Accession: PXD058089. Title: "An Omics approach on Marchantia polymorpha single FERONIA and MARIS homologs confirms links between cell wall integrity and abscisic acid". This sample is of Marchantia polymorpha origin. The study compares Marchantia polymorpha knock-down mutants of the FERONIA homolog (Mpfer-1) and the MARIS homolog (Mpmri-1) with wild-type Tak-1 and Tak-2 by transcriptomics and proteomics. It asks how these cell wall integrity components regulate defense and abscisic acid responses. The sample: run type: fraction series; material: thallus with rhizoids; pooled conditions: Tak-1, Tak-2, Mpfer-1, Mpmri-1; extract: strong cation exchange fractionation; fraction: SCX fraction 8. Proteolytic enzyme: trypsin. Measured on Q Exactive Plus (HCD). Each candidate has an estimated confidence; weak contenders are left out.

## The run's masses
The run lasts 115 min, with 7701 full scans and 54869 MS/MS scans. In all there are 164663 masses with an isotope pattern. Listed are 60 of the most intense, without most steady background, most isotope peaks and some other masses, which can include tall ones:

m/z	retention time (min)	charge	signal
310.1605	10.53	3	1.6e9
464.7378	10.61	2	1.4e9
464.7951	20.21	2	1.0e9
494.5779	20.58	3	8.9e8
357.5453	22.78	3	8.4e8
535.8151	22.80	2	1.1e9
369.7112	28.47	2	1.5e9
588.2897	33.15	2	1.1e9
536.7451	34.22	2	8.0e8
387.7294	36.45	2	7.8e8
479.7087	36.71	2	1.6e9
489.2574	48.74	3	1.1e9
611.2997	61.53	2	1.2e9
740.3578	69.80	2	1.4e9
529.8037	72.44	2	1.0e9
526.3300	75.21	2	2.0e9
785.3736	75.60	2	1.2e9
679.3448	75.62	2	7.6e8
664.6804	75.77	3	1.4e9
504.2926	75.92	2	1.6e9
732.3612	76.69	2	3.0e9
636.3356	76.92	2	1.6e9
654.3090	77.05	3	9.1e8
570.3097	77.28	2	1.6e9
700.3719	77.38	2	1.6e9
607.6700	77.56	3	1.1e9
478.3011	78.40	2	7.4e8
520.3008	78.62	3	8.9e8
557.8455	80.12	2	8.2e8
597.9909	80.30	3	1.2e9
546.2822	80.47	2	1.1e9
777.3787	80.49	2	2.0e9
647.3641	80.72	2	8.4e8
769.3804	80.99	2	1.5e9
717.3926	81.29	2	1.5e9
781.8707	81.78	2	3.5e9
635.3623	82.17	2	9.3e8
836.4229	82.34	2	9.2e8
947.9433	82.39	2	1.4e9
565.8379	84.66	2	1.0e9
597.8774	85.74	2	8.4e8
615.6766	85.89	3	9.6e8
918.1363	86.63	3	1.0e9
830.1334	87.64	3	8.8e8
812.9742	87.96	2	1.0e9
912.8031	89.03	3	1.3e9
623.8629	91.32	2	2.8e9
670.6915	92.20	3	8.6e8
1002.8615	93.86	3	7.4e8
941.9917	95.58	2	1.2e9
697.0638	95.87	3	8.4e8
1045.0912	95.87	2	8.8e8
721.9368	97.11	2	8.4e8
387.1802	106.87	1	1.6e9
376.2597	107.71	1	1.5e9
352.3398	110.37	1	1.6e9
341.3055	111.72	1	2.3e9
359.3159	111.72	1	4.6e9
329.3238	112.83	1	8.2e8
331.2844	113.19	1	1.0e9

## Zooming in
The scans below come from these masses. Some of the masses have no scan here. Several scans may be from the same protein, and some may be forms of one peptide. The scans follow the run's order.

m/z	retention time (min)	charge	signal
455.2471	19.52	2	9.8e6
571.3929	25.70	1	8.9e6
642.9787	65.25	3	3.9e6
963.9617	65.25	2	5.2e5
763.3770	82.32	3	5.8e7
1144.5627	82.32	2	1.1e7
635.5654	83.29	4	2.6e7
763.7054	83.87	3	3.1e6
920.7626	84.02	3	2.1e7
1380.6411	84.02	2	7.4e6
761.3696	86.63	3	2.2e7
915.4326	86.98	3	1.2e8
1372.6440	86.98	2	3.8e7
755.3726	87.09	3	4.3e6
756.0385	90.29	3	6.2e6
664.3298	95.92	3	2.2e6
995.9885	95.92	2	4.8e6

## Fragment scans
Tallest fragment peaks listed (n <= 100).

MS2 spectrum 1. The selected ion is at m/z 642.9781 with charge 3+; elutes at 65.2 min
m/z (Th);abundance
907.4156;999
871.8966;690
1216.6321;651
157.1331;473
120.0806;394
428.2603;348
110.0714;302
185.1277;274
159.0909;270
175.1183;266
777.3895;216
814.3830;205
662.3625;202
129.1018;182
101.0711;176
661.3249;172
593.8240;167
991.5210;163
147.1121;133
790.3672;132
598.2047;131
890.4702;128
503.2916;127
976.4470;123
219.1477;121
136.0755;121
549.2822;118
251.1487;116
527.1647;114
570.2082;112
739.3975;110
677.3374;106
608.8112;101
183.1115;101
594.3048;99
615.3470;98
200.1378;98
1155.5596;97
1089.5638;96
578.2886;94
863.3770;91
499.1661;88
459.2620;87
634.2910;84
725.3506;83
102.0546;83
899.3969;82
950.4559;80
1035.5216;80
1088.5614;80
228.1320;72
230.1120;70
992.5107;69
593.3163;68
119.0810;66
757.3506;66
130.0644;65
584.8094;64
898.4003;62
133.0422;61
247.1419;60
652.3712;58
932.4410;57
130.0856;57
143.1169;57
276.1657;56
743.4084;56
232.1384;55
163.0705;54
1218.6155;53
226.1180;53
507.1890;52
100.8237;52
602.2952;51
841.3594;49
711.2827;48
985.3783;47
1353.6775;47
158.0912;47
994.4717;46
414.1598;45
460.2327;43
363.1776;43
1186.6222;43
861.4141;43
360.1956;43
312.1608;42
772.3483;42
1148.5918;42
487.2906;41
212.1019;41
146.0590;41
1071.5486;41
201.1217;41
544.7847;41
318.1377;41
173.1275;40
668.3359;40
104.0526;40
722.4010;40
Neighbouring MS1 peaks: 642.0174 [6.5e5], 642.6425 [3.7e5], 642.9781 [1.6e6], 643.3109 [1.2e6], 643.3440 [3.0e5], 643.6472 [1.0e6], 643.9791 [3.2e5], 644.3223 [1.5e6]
Best match: IADNC[Carbamidomethyl]HPQTIDIC[Carbamidomethyl]ITR [99%]
Protein: Glycine cleavage system P protein (AXG93_1062s1130, A0A176W5Y8)
Fragment matches: immonium Q 101.07, immonium H 110.07, immonium C(cam) 133.04, a2 157.13, y1-NH3 158.09, y1 175.12, b2 185.13, QT-H2O internal 212.10, PQ internal 226.12, QT internal 230.11, y2 276.17, HPQ internal 363.18, DNC[Carbamidomethyl]H internal 527.16, y4 549.28, y5 662.36, y11-H2O++ 668.34, b6 711.28, y6 777.39, y13++ 814.38, y14-NH3++ 863.38, y14++ 871.90, y7 890.47, y15++ 907.42, y8 991.52, y10 1216.63, y11 1353.68

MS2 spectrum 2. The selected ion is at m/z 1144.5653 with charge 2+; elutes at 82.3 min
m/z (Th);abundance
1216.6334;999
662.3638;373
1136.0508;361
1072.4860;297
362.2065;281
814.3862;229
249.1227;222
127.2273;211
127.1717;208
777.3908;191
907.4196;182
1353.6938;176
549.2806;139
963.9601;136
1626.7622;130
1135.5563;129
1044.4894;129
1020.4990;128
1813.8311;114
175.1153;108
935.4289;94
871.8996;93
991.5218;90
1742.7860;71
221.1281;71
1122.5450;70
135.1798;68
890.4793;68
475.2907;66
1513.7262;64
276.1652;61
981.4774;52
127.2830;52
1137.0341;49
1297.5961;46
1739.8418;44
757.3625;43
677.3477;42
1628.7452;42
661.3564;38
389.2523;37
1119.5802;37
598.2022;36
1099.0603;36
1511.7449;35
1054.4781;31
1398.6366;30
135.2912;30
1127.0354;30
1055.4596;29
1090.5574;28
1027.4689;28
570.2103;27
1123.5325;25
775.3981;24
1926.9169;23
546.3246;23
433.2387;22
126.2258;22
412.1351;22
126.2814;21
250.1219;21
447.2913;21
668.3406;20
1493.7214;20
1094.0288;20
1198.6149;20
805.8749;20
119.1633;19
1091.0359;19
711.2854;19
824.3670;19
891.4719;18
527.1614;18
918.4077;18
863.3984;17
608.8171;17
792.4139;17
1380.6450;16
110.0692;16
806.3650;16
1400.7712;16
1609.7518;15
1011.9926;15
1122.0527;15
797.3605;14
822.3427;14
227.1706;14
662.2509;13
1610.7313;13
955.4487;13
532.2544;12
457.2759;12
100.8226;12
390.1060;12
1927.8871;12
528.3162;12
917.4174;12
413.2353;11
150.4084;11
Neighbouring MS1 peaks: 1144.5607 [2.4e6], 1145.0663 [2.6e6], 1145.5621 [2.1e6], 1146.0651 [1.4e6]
Against scan 1, this peptide measures about 361.20 Da heavier. Shared peaks include that scan's y6, y7, y8, y10, y11, y13++, y14++ and y15++. Moved by the same mass: scan 1's b2 to 546.32 (b5 here), b6 to 1072.49 (b9 here).
Best match: TFLIADNC[Carbamidomethyl]HPQTIDIC[Carbamidomethyl]ITR [99%]
Protein: Glycine cleavage system P protein (AXG93_1062s1130, A0A176W5Y8)
Fragment matches: immonium H 110.07, a2 221.13, b2 249.12, y2 276.17, b3 362.21, y3 389.25, DNC[Carbamidomethyl] internal 390.11, LIAD internal 413.24, b4-H2O 457.28, b4 475.29, b5-H2O 528.32, y4-NH3 532.25, b5 546.32, y4 549.28, y10++ 608.82, b6 661.36, y5 662.36, y11-H2O++ 668.34, y11++ 677.35, y12++ 757.36, b7 775.40, y6 777.39, y13-NH3++ 805.87, y13++ 814.39, y14++ 871.90, y7 890.48, y15++ 907.42, b8-H2O 917.42, b8-NH3 918.41, b8 935.43, y16-NH3++ 955.45, y16++ 963.96, y8 991.52, y17-NH3++ 1011.99, y17++ 1020.50, a9 1044.49, b9-H2O 1054.48, b9-NH3 1055.46, b9 1072.49, y18++ 1094.03, y9 1119.58, parent-H2O++ 1135.56, parent-NH3++ 1136.05, y10-H2O 1198.61, y10 1216.63, b11 1297.60, y11 1353.69, b12-H2O 1380.65, b12 1398.64, b13-H2O 1493.72, y12 1513.73, y13-NH3 1610.73, b14 1626.76, b15 1739.84, y14 1742.79, y15 1813.83, y16 1926.92

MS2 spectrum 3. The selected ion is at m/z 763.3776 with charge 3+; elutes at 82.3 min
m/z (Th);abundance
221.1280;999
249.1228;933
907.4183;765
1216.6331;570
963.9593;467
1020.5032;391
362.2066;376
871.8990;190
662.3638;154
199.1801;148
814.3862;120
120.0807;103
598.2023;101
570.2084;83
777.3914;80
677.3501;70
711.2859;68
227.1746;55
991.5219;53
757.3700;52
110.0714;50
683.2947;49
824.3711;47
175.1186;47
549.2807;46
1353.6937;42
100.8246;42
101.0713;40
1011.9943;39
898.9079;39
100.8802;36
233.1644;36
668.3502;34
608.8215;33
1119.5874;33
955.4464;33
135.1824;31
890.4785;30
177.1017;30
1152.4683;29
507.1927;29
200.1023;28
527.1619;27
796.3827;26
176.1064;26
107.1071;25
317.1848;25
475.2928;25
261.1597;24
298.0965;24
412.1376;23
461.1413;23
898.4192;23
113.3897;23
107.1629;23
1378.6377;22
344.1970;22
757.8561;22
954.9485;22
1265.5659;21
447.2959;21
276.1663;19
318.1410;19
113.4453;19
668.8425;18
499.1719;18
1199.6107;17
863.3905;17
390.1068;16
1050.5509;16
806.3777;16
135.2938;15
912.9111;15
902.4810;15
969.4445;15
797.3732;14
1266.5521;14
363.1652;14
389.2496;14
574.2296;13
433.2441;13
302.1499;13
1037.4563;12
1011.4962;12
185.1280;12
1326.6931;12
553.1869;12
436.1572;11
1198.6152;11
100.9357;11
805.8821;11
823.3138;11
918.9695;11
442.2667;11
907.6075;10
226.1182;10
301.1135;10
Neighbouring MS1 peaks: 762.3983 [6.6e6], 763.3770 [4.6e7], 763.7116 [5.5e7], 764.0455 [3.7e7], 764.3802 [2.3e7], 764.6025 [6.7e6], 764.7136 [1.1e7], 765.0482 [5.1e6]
Same neutral mass as scan 2, at another charge and at about the same time. Recurring here: scan 2's y11, y11++, y12++, y13++, y14++, y15++, y16++ and y17++.
Best match: TFLIADNC[Carbamidomethyl]HPQTIDIC[Carbamidomethyl]ITR [99%]
Protein: Glycine cleavage system P protein (AXG93_1062s1130, A0A176W5Y8)
Fragment matches: immonium Q 101.07, immonium H 110.07, immonium F 120.08, y1 175.12, IA internal 185.13, LI-CO internal 199.18, a2 221.13, PQ internal 226.12, LI internal 227.17, FL-CO internal 233.16, b2 249.12, FL internal 261.16, y2 276.17, C[Carbamidomethyl]H internal 298.10, ADN internal 301.11, b3-H2O 344.20, b3 362.21, y3 389.25, DNC[Carbamidomethyl] internal 390.11, NC[Carbamidomethyl]H internal 412.14, a4 447.30, ADNC[Carbamidomethyl] internal 461.14, b4 475.29, DNC[Carbamidomethyl]H internal 527.16, y4 549.28, y10++ 608.82, y5 662.36, y11-H2O++ 668.35, y11-NH3++ 668.84, y11++ 677.35, y12++ 757.37, y6 777.39, y13++ 814.39, y14-NH3++ 863.39, y14++ 871.90, y7 890.48, y15-H2O++ 898.42, y15-NH3++ 898.91, y15++ 907.42, y16-H2O++ 954.95, y16-NH3++ 955.45, y16++ 963.96, y8 991.52, y17-H2O++ 1011.50, y17-NH3++ 1011.99, y17++ 1020.50, y9 1119.59, y10-H2O 1198.62, y10-NH3 1199.61, y10 1216.63, y11 1353.69

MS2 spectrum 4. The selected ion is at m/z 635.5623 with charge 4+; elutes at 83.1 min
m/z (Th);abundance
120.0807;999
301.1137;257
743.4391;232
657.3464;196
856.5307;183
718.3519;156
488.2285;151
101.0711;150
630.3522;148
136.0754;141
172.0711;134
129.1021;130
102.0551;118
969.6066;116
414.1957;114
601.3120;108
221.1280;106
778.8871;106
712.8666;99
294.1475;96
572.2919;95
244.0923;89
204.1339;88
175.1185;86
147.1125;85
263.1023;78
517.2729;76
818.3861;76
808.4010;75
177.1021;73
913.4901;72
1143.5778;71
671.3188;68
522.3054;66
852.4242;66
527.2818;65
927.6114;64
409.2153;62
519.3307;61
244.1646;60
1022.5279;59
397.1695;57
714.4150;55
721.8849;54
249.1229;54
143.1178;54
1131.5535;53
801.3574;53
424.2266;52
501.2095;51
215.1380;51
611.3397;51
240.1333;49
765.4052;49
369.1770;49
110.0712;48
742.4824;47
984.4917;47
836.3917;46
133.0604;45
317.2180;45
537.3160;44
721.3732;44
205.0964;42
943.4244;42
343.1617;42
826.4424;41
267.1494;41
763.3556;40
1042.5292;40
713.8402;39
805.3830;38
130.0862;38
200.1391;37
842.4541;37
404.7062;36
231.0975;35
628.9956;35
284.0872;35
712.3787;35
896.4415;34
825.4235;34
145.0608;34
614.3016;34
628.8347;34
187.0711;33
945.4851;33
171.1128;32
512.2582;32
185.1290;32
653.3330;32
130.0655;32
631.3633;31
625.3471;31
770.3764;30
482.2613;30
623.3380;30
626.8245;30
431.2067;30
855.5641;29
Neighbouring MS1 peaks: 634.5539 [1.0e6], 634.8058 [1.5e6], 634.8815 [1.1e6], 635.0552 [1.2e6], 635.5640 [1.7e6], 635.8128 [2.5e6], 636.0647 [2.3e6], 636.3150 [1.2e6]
Best match: EKM[Oxidation]NLGFFDQGLTEAQLLGHM[Oxidation]K [99%]
Protein: Glycine cleavage system P protein (AXG93_1062s1130, A0A176W5Y8)
Fragment matches: immonium Q 101.07, a1 102.06, immonium H 110.07, immonium F 120.08, y1-H2O 129.10, y1-NH3 130.09, y1 147.11, b2-H2O 240.13, y2 294.15, y4-CH4SO 424.23, y3 431.21, y4 488.23, b4-H2O 501.21, y5-CH4SO 537.32, y10++ 572.29, y5 601.31, b5-H2O 614.30, y12-CH4SO++ 625.35, y11++ 628.83, y12++ 657.35, b6-H2O 671.32, y13-NH3++ 712.87, y13++ 721.37, y14-NH3++ 770.38, y14++ 778.89, a7 808.40, b7-H2O 818.39, y7-NH3 825.42, b7 836.39, y7 842.45, y15++ 852.42, y8 913.49, y9 1042.53, y10 1143.58
Likely also present: NGELLLLENVR (2+), giving b2 172.07, y1 175.12, b3 301.11, b4 414.20, y4 517.27, b5 527.28, y5 630.35, y6 743.44, y8 969.61

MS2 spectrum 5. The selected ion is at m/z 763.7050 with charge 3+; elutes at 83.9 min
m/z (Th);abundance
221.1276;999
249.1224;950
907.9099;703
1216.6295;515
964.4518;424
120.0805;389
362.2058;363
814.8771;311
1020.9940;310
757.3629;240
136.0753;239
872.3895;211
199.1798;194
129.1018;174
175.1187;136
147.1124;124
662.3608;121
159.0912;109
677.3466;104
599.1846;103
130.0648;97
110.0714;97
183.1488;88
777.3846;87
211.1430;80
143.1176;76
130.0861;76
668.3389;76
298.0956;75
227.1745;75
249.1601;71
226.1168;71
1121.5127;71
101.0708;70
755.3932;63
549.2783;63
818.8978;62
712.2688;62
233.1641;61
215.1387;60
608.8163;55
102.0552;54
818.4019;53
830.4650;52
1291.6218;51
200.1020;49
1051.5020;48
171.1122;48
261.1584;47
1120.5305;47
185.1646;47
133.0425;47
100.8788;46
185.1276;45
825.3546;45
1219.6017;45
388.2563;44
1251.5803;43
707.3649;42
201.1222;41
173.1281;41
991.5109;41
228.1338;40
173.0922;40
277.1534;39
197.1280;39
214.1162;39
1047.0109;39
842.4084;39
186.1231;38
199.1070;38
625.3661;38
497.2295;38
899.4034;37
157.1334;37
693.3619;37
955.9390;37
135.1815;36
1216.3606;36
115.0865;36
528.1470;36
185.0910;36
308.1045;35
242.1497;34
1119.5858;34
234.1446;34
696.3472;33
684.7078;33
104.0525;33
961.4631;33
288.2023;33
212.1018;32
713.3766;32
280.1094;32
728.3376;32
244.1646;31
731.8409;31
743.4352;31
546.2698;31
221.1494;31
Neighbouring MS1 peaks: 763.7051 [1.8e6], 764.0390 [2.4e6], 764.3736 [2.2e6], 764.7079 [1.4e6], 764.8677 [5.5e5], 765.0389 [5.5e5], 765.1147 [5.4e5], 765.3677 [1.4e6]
Against scan 2, the neutral mass is about 0.98 Da heavier. Shared peaks include scan 2's y5, y6, y8, y9, y10, y10++, y11++ and y12++. Shifted by that mass, divided by the ion's charge: scan 2's y13++ to 814.88, y14++ to 872.39, y15++ to 907.91, y16++ to 964.45, y17++ to 1020.99.
Best match: TFLIADN[Deamidated]C[Carbamidomethyl]HPQTIDIC[Carbamidomethyl]ITR [99%]
Protein: Glycine cleavage system P protein (AXG93_1062s1130, A0A176W5Y8)
Fragment matches: immonium Q 101.07, immonium H 110.07, immonium F 120.08, immonium C(cam) 133.04, IA-CO internal 157.13, y1 175.12, IA internal 185.13, y3-H2O++ 186.12, TI-H2O internal 197.13, LI-CO internal 199.18, TI internal 215.14, a2 221.13, PQ internal 226.12, LI internal 227.17, FL-CO internal 233.16, b2 249.12, FL internal 261.16, C[Carbamidomethyl]H internal 298.10, b3 362.21, DN[Deamidated]C[Carbamidomethyl]H internal 528.15, y4 549.28, y10++ 608.82, y5 662.36, y11-H2O++ 668.34, y11++ 677.35, y12++ 757.36, y6 777.38, y13++ 814.88, y14++ 872.39, y15-NH3++ 899.40, y15++ 907.91, y16-NH3++ 955.94, y16++ 964.45, y8 991.51, y17++ 1020.99, y9 1119.59, y10 1216.63

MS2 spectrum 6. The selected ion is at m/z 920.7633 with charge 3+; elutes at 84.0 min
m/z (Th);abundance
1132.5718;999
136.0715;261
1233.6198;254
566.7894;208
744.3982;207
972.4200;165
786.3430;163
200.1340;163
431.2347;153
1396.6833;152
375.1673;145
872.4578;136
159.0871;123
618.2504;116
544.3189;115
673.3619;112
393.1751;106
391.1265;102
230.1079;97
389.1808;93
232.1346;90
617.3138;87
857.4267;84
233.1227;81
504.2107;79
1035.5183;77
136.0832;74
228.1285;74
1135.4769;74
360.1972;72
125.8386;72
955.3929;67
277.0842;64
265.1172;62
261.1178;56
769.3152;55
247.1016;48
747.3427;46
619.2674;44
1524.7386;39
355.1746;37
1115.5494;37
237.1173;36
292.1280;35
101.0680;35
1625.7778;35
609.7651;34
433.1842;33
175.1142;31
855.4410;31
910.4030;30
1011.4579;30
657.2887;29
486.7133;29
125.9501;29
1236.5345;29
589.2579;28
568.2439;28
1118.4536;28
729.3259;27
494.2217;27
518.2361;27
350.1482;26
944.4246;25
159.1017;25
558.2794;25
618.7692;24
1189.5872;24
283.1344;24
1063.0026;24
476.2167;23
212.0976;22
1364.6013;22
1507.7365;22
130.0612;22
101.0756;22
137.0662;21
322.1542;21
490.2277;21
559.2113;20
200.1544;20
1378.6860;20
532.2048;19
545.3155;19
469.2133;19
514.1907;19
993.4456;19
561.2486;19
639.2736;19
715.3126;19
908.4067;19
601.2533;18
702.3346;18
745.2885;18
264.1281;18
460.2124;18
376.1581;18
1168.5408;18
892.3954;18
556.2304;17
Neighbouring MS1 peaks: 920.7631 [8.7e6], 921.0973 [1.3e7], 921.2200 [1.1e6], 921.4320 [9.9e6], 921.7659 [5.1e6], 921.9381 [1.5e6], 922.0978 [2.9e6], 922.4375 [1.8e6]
Best match: NIM[Oxidation]ENPAWYTQYTPYQAEIAQGR [99%]
Protein: Glycine cleavage system P protein (AXG93_1062s1130, A0A176W5Y8)
Fragment matches: YT internal 265.12, M[Oxidation]E internal 277.08, QY internal 292.13, WY-CO internal 322.15, WY internal 350.15, PAW internal 355.17, y3 360.20, b3 375.17, PYQ internal 389.18, M[Oxidation]EN internal 391.13, YTQ internal 393.18, y4 431.23, a4 476.22, QYTP internal 490.23, TQYT internal 494.22, b4 504.21, PAWY internal 518.24, y5 544.32, y10-NH3++ 558.28, y10++ 566.79, PYQAE internal 589.26, y11++ 617.31, b5 618.25, y6 673.36, b6 715.31, y7 744.40, PAWYTQ internal 747.34, b7-NH3 769.32, b7 786.34, y8 872.46, a8 944.42, b8-NH3 955.39, b8 972.42, y9 1035.52, y18-H2O++ 1063.00, y10-NH3 1115.55, b9-NH3 1118.45, y10 1132.57, b9 1135.48, y11 1233.62, b10 1236.53, b11 1364.60, y12 1396.68, y13 1524.74, y14 1625.78

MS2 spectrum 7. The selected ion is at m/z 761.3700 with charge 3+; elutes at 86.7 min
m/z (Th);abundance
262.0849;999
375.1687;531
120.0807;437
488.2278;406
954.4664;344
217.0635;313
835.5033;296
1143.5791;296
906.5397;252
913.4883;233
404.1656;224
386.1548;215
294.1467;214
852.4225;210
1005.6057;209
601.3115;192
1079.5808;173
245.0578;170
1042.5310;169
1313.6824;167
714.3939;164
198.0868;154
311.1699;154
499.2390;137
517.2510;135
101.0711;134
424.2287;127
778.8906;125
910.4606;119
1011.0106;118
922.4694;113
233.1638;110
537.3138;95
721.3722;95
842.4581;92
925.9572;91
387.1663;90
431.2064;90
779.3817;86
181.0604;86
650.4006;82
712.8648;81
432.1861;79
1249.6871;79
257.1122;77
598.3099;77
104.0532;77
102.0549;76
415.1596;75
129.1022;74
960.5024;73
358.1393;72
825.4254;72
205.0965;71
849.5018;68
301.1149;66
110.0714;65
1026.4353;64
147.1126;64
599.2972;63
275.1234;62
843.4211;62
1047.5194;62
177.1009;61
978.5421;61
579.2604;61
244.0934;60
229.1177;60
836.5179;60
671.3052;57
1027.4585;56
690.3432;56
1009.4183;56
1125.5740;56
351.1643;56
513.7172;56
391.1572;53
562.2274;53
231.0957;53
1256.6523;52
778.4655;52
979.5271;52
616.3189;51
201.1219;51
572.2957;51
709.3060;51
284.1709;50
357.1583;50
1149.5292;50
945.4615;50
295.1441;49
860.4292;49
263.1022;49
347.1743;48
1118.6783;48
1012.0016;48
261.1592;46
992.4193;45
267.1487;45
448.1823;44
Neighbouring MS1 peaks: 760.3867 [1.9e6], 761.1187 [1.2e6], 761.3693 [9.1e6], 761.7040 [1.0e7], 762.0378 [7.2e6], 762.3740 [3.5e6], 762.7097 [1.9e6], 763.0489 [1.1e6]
Against scan 4, the neutral mass is about 257.13 Da lighter. The peaks in common include scan 4's y7, y8, y9, y10, y10++, y13++, y14++ and y15++. Moved by the same mass: that scan's b7 to 579.26 (b5 here).
Best match: M[Oxidation]NLGFFDQGLTEAQLLGHM[Oxidation]K [99%]
Protein: Glycine cleavage system P protein (AXG93_1062s1130, A0A176W5Y8)
Fragment matches: immonium Q 101.07, immonium E 102.05, immonium M 104.05, immonium H 110.07, immonium F 120.08, y1-H2O 129.10, y1 147.11, GF-CO internal 177.10, b2-CH4SO 198.09, GF internal 205.10, TE internal 231.10, DQ internal 244.09, b2-NH3 245.06, b2 262.08, FD internal 263.10, FF-CO internal 267.15, y2 294.15, FF internal 295.14, DQG internal 301.11, b3-CH4SO 311.17, a3 347.17, b3-H2O 357.16, b3-NH3 358.14, b3 375.17, FDQ internal 391.16, b4-NH3 415.16, y4-CH4SO 424.23, y3 431.21, b4 432.19, FDQG internal 448.18, y4 488.23, y5-CH4SO 537.31, b5-NH3 562.23, y10++ 572.30, b5 579.26, y5 601.31, y6-CH4SO 650.40, b6-NH3 709.31, y13-NH3++ 712.86, y6 714.39, y13++ 721.37, y14++ 778.89, y7-NH3 825.43, y7 842.46, y15-H2O++ 843.42, y15++ 852.42, y8 913.49, y17-CH4SO++ 922.47, y16++ 925.96, y17-H2O++ 945.46, y17++ 954.47, y18++ 1011.01, b9 1026.44, y9 1042.53, y10-CH4SO 1079.58, y10-H2O 1125.57, y10 1143.58, y12-CH4SO 1249.69, y11 1256.65, y12 1313.68

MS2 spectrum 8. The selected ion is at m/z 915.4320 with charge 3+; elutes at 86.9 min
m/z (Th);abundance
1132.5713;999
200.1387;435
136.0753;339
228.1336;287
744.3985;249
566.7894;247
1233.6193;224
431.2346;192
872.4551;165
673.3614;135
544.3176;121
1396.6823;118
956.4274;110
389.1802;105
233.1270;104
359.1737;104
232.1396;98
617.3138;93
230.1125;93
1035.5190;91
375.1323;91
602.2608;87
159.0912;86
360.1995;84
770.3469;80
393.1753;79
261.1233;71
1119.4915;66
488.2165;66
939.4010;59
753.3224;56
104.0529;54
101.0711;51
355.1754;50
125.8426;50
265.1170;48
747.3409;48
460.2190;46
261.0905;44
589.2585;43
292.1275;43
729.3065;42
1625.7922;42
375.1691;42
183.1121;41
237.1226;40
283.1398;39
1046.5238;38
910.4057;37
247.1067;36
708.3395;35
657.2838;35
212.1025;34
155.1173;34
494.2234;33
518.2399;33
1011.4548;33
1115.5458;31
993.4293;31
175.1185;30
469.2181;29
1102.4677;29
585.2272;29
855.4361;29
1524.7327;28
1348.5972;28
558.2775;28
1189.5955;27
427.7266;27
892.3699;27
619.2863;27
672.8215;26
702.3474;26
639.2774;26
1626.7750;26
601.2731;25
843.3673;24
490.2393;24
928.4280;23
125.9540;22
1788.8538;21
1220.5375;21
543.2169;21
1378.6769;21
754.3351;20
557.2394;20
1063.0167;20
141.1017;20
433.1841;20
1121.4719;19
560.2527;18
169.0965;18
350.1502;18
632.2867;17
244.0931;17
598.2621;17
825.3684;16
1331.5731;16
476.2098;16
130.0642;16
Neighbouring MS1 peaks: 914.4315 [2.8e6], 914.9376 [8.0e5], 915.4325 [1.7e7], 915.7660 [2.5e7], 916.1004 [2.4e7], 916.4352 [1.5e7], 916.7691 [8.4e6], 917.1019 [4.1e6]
Against scan 6, this peptide measures about 15.99 Da lighter. Shared peaks include that scan's y9, y10, y10++, y11, y11++, y12, y13 and y14. Moved by the same mass: scan 6's b3 to 359.17, b4 to 488.22, b5 to 602.26, b7 to 770.35, b8 to 956.43.
Best match: NIMENPAWYTQYTPYQAEIAQGR [99%]
Protein: Glycine cleavage system P protein (AXG93_1062s1130, A0A176W5Y8)
Fragment matches: immonium Q 101.07, immonium M 104.05, immonium Y 136.08, PA-CO internal 141.10, immonium W 159.09, PA internal 169.10, y1 175.12, a2 200.14, NP internal 212.10, b2 228.13, TQ internal 230.11, y2 232.14, PY-CO internal 233.13, YT-CO internal 237.12, EN internal 244.09, YT-H2O internal 247.11, ME internal 261.09, PY internal 261.12, YT internal 265.12, NPA internal 283.14, QY internal 292.13, WY internal 350.15, PAW internal 355.18, b3 359.17, y3 360.20, MEN internal 375.13, PYQ internal 389.18, YTQ internal 393.18, y8-H2O++ 427.73, y4 431.23, a4 460.22, NPAW internal 469.22, b4 488.22, TQYT internal 494.22, PAWY internal 518.24, y5 544.32, y10-NH3++ 558.28, y10++ 566.79, b5-NH3 585.23, PYQAE internal 589.26, b5 602.26, y11++ 617.31, PAWYT internal 619.29, y6 673.36, PYQAEI internal 702.35, y7 744.40, PAWYTQ internal 747.34, b7-NH3 753.32, b7 770.35, y8-NH3 855.44, y8 872.46, a8 928.43, b8-NH3 939.40, b8 956.43, y9 1035.52, y18-H2O++ 1063.02, b9-NH3 1102.47, y10-NH3 1115.55, b9 1119.49, y10 1132.57, b10 1220.54, y11 1233.62, b11-NH3 1331.57, b11 1348.60, y12-H2O 1378.68, y12 1396.68, y13 1524.73, y14 1625.79, y15 1788.85

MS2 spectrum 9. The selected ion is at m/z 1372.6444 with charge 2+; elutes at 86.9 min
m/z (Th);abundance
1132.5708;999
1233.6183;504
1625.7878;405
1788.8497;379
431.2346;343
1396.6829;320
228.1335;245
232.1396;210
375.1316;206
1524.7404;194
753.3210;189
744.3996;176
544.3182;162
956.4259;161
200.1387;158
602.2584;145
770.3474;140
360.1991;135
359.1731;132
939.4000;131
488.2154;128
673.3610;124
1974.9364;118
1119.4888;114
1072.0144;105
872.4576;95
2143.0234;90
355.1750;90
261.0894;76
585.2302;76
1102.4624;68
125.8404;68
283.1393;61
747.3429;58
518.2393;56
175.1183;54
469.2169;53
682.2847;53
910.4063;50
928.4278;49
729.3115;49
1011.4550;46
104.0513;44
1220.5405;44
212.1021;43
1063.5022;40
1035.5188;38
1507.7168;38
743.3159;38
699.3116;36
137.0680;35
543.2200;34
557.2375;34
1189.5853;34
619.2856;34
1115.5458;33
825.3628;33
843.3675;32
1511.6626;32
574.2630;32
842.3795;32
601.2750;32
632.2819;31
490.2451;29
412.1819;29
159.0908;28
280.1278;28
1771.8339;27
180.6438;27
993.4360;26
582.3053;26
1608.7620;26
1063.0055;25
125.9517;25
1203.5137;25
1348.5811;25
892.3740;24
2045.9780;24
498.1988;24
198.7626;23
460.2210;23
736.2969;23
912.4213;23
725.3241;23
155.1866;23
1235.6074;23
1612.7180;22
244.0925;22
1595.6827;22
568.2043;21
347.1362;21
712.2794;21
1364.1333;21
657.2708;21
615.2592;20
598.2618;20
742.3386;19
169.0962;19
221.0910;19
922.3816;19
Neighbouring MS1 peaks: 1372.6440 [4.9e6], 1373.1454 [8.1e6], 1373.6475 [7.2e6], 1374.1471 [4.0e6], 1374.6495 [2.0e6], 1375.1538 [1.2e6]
The same neutral mass as scan 8, in a different charge state and at about the same time. Recurring here: that scan's y8, y9, y10, y11, y12, y13, y14 and y15.
Best match: NIMENPAWYTQYTPYQAEIAQGR [99%]
Protein: Glycine cleavage system P protein (AXG93_1062s1130, A0A176W5Y8)
Fragment matches: immonium M 104.05, immonium W 159.09, PA internal 169.10, y1 175.12, a2 200.14, NP internal 212.10, b2 228.13, y2 232.14, EN internal 244.09, ME internal 261.09, NPA internal 283.14, PAW internal 355.18, b3 359.17, y3 360.20, MEN internal 375.13, ENPA internal 412.18, y4 431.23, a4 460.22, NPAW internal 469.22, b4 488.22, PAWY internal 518.24, y5 544.32, a5 574.26, b5-NH3 585.23, b5 602.26, PAWYT internal 619.29, y6 673.36, b6-NH3 682.28, b6 699.31, y7 744.40, PAWYTQ internal 747.34, b7-NH3 753.32, b7 770.35, y8 872.46, a8 928.43, b8-NH3 939.40, b8 956.43, y9 1035.52, y18-H2O++ 1063.01, y18-NH3++ 1063.50, y18++ 1072.01, b9-NH3 1102.46, y10-NH3 1115.55, b9 1119.49, y10 1132.57, b10-NH3 1203.51, b10 1220.54, y11 1233.62, parent-NH3++ 1364.13, y12 1396.68, y13-NH3 1507.72, b12 1511.66, y13 1524.74, b13-NH3 1595.68, y14-NH3 1608.76, b13 1612.72, y14 1625.79, y15-NH3 1771.83, y15 1788.85, y16 1974.94, y17 2045.98, y18 2143.02

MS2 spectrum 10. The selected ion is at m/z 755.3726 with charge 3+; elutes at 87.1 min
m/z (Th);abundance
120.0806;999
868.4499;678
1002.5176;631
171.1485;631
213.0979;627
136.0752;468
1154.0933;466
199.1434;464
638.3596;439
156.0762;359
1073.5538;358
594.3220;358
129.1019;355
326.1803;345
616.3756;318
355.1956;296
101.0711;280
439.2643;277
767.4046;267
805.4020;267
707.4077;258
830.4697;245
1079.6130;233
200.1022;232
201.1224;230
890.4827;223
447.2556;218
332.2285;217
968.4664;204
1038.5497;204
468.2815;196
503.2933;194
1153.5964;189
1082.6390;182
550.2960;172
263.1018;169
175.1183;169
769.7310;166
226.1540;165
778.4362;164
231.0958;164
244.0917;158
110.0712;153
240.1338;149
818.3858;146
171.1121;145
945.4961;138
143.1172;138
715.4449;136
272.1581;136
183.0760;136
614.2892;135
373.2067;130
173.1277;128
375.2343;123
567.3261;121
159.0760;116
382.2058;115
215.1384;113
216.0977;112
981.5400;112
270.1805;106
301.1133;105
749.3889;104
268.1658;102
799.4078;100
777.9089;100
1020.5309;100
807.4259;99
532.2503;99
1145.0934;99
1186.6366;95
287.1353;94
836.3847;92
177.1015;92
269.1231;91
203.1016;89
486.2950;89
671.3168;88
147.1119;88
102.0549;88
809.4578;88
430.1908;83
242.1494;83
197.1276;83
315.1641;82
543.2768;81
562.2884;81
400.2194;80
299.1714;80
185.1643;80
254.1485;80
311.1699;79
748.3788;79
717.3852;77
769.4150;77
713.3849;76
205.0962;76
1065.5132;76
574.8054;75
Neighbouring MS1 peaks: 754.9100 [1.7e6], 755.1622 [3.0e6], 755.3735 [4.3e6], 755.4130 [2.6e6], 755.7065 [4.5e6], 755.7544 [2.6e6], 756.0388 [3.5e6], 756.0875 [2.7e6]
Against scan 4, this peptide measures about 275.12 Da lighter. Recurring here: scan 4's b7. Moved by the same mass: scan 4's y4 to 213.10 (y2 here), y5 to 326.18 (y3 here), y7 to 567.33 (y5 here), y8 to 638.36 (y6 here), y9 to 767.40 (y7 here).
Best match: EKM[Oxidation]NLGFFDQGLTEAQLLGH [99%]
Protein: Glycine cleavage system P protein (AXG93_1062s1130, A0A176W5Y8)
Fragment matches: immonium Q 101.07, a1 102.05, immonium H 110.07, immonium F 120.08, y1 156.08, y2 213.10, b2-H2O 240.13, GLT-H2O internal 254.15, GLT internal 272.16, QGL internal 299.17, DQG internal 301.11, y6-NH3++ 311.17, y3 326.18, QGLT internal 400.22, TEAQ internal 430.19, y4 439.26, y5-NH3 550.30, y5 567.33, y11-H2O++ 574.81, b5-H2O 614.29, y6 638.36, b6-H2O 671.32, y7-H2O 749.39, y7 767.40, b7-H2O 818.39, b7 836.38, y8 868.45, y9 981.54, y10-H2O 1020.53, y10 1038.55

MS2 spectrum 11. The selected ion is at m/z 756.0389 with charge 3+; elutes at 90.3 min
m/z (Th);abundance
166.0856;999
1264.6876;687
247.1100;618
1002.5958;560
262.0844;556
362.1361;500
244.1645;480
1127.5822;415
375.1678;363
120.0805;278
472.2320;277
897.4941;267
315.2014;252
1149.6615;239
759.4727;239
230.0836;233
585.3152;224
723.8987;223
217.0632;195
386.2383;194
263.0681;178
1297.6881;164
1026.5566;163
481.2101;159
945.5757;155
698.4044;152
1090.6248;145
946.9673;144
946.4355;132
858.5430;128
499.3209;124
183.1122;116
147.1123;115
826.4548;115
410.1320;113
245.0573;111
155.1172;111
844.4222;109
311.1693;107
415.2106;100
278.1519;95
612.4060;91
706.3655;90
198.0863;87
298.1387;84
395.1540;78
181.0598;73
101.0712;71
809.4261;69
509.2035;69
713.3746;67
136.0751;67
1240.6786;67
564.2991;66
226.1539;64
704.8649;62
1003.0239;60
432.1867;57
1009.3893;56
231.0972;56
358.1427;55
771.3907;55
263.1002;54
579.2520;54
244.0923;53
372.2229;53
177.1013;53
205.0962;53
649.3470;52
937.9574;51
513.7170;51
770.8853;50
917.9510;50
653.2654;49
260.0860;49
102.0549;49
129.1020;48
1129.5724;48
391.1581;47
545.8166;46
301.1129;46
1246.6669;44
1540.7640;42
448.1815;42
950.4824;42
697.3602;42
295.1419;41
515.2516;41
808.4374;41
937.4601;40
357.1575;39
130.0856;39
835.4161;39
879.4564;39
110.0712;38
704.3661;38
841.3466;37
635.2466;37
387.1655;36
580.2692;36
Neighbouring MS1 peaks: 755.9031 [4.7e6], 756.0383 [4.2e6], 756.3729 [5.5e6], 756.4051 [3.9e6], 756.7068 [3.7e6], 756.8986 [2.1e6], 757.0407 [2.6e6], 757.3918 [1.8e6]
Against scan 7, the neutral mass is about 15.99 Da lighter. The peaks in common include that scan's b2, b3, b4, b5 and y1. Moved by the same mass: that scan's y2 to 278.15, y3 to 415.21, y4 to 472.23, y5 to 585.32, y6 to 698.40.
Best match: M[Oxidation]NLGFFDQGLTEAQLLGHMK [99%]
Protein: Glycine cleavage system P protein (AXG93_1062s1130, A0A176W5Y8)
Fragment matches: immonium Q 101.07, immonium E 102.05, immonium H 110.07, immonium F 120.08, y1-H2O 129.10, y1-NH3 130.09, y1 147.11, b2-CH4SO 198.09, b2-NH3 245.06, b2 262.08, y2 278.15, DQG internal 301.11, b3-CH4SO 311.17, b3-H2O 357.16, b3-NH3 358.14, b3 375.17, FDQ internal 391.16, y3 415.21, b4 432.19, FDQG internal 448.18, y4 472.23, y10++ 564.30, b5 579.25, y5 585.32, y12++ 649.35, y6 698.40, y13-H2O++ 704.37, y13-NH3++ 704.86, y13++ 713.37, y14++ 770.89, y14++ iso1 771.39, y7-NH3 809.43, y7 826.45, y15-H2O++ 835.42, b7 841.35, y15++ 844.42, y8 897.49, y16++ 917.95, y17-H2O++ 937.46, y17-NH3++ 937.96, y10 1127.58, y11 1240.68, y12 1297.69, y14 1540.76
Likely also present: VM[Oxidation]DFGSVFLLAAPK (2+), giving y2 244.16, b2 247.11, y3 315.20, b3 362.14, y4 386.24, y5 499.32, b4 509.20, y6 612.41, y7 759.47, y8 858.54, y9 945.58, y10 1002.60, y11 1149.66, y12 1264.69

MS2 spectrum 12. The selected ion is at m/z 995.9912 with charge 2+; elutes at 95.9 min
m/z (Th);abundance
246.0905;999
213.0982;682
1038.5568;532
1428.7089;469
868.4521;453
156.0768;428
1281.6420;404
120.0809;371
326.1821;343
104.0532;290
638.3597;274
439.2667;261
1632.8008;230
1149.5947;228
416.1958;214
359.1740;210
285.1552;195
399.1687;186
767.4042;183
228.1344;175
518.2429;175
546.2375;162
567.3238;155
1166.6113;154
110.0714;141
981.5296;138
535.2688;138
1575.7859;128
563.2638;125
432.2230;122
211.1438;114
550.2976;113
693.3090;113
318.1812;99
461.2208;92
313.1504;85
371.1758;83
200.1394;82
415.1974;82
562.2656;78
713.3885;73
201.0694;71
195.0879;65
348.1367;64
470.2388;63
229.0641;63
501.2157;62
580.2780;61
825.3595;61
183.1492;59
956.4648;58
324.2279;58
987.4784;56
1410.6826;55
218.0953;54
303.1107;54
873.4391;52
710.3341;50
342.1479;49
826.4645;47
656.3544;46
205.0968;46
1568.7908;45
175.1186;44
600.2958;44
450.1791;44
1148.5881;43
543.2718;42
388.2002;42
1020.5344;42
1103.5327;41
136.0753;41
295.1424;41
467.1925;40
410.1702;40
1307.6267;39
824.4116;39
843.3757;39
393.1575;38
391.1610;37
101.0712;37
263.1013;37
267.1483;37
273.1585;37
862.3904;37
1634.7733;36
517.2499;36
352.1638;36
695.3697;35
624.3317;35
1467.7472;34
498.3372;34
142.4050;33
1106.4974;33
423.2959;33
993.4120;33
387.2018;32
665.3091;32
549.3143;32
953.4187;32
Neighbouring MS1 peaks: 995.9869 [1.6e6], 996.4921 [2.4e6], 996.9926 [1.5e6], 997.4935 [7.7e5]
Against scan 10, this peptide measures about 273.13 Da lighter. Recurring here: scan 10's y3, y4, y5, y6, y7, y8, y9 and y10. Moved by the same mass: scan 10's b7 to 563.26 (b5 here).
Best match: MNLGFFDQGLTEAQLLGH [98%]
Protein: Glycine cleavage system P protein (AXG93_1062s1130, A0A176W5Y8)
Fragment matches: immonium Q 101.07, immonium M 104.05, immonium H 110.07, immonium F 120.08, y1 156.08, y2-H2O 195.09, NL-CO internal 200.14, GF internal 205.10, y2 213.10, a2 218.10, NL internal 228.13, b2-NH3 229.06, b2 246.09, FD internal 263.10, FF-CO internal 267.15, NLG internal 285.16, FF internal 295.14, LGF internal 318.18, y3 326.18, b3-NH3 342.15, GFF internal 352.16, b3 359.17, a4 388.20, FDQ internal 391.16, b4-NH3 399.17, FFD internal 410.17, b4 416.20, NLGF internal 432.22, y4 439.27, GFFD internal 467.19, a5 535.27, b5-NH3 546.24, y5-NH3 550.30, b5 563.26, y5 567.32, y6 638.36, b6-NH3 693.31, b6 710.33, y7 767.40, b7 825.36, y8 868.45, y16++ 873.44, b8 953.42, y9 981.53, parent-NH3++ 987.48, b9-NH3 993.41, y10 1038.56, b10-NH3 1106.50, y11-NH3 1149.59, y11 1166.61, y12 1281.64, y13 1428.71, y14 1575.79, y15 1632.80

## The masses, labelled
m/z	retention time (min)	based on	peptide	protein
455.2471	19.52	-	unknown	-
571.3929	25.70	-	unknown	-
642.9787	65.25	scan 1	IADNC[Carbamidomethyl]HPQTIDIC[Carbamidomethyl]ITR	Glycine cleavage system P protein (A0A176W5Y8)
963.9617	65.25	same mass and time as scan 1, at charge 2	IADNC[Carbamidomethyl]HPQTIDIC[Carbamidomethyl]ITR	Glycine cleavage system P protein (A0A176W5Y8)
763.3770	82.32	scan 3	TFLIADNC[Carbamidomethyl]HPQTIDIC[Carbamidomethyl]ITR	Glycine cleavage system P protein (A0A176W5Y8)
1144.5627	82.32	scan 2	TFLIADNC[Carbamidomethyl]HPQTIDIC[Carbamidomethyl]ITR	Glycine cleavage system P protein (A0A176W5Y8)
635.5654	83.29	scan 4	EKM[Oxidation]NLGFFDQGLTEAQLLGHM[Oxidation]K	Glycine cleavage system P protein (A0A176W5Y8)
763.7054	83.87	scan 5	TFLIADN[Deamidated]C[Carbamidomethyl]HPQTIDIC[Carbamidomethyl]ITR	Glycine cleavage system P protein (A0A176W5Y8)
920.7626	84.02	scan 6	NIM[Oxidation]ENPAWYTQYTPYQAEIAQGR	Glycine cleavage system P protein (A0A176W5Y8)
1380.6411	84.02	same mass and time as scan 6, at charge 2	NIM[Oxidation]ENPAWYTQYTPYQAEIAQGR	Glycine cleavage system P protein (A0A176W5Y8)
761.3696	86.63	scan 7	M[Oxidation]NLGFFDQGLTEAQLLGHM[Oxidation]K	Glycine cleavage system P protein (A0A176W5Y8)
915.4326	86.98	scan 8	NIMENPAWYTQYTPYQAEIAQGR	Glycine cleavage system P protein (A0A176W5Y8)
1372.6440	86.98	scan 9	NIMENPAWYTQYTPYQAEIAQGR	Glycine cleavage system P protein (A0A176W5Y8)
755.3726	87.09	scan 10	EKM[Oxidation]NLGFFDQGLTEAQLLGH	Glycine cleavage system P protein (A0A176W5Y8)
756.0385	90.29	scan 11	M[Oxidation]NLGFFDQGLTEAQLLGHMK	Glycine cleavage system P protein (A0A176W5Y8)
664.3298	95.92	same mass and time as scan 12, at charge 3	MNLGFFDQGLTEAQLLGH	Glycine cleavage system P protein (A0A176W5Y8)
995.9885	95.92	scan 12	MNLGFFDQGLTEAQLLGH	Glycine cleavage system P protein (A0A176W5Y8)

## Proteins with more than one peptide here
- Scans 1, 2, 3, 4, 5, 6, 7, 8, 9, 10, 11 and 12: 7 peptides of Glycine cleavage system P protein (AXG93_1062s1130, A0A176W5Y8). These scans cover residues 122-143, 172-194 and 242-260 of its 1043 residues.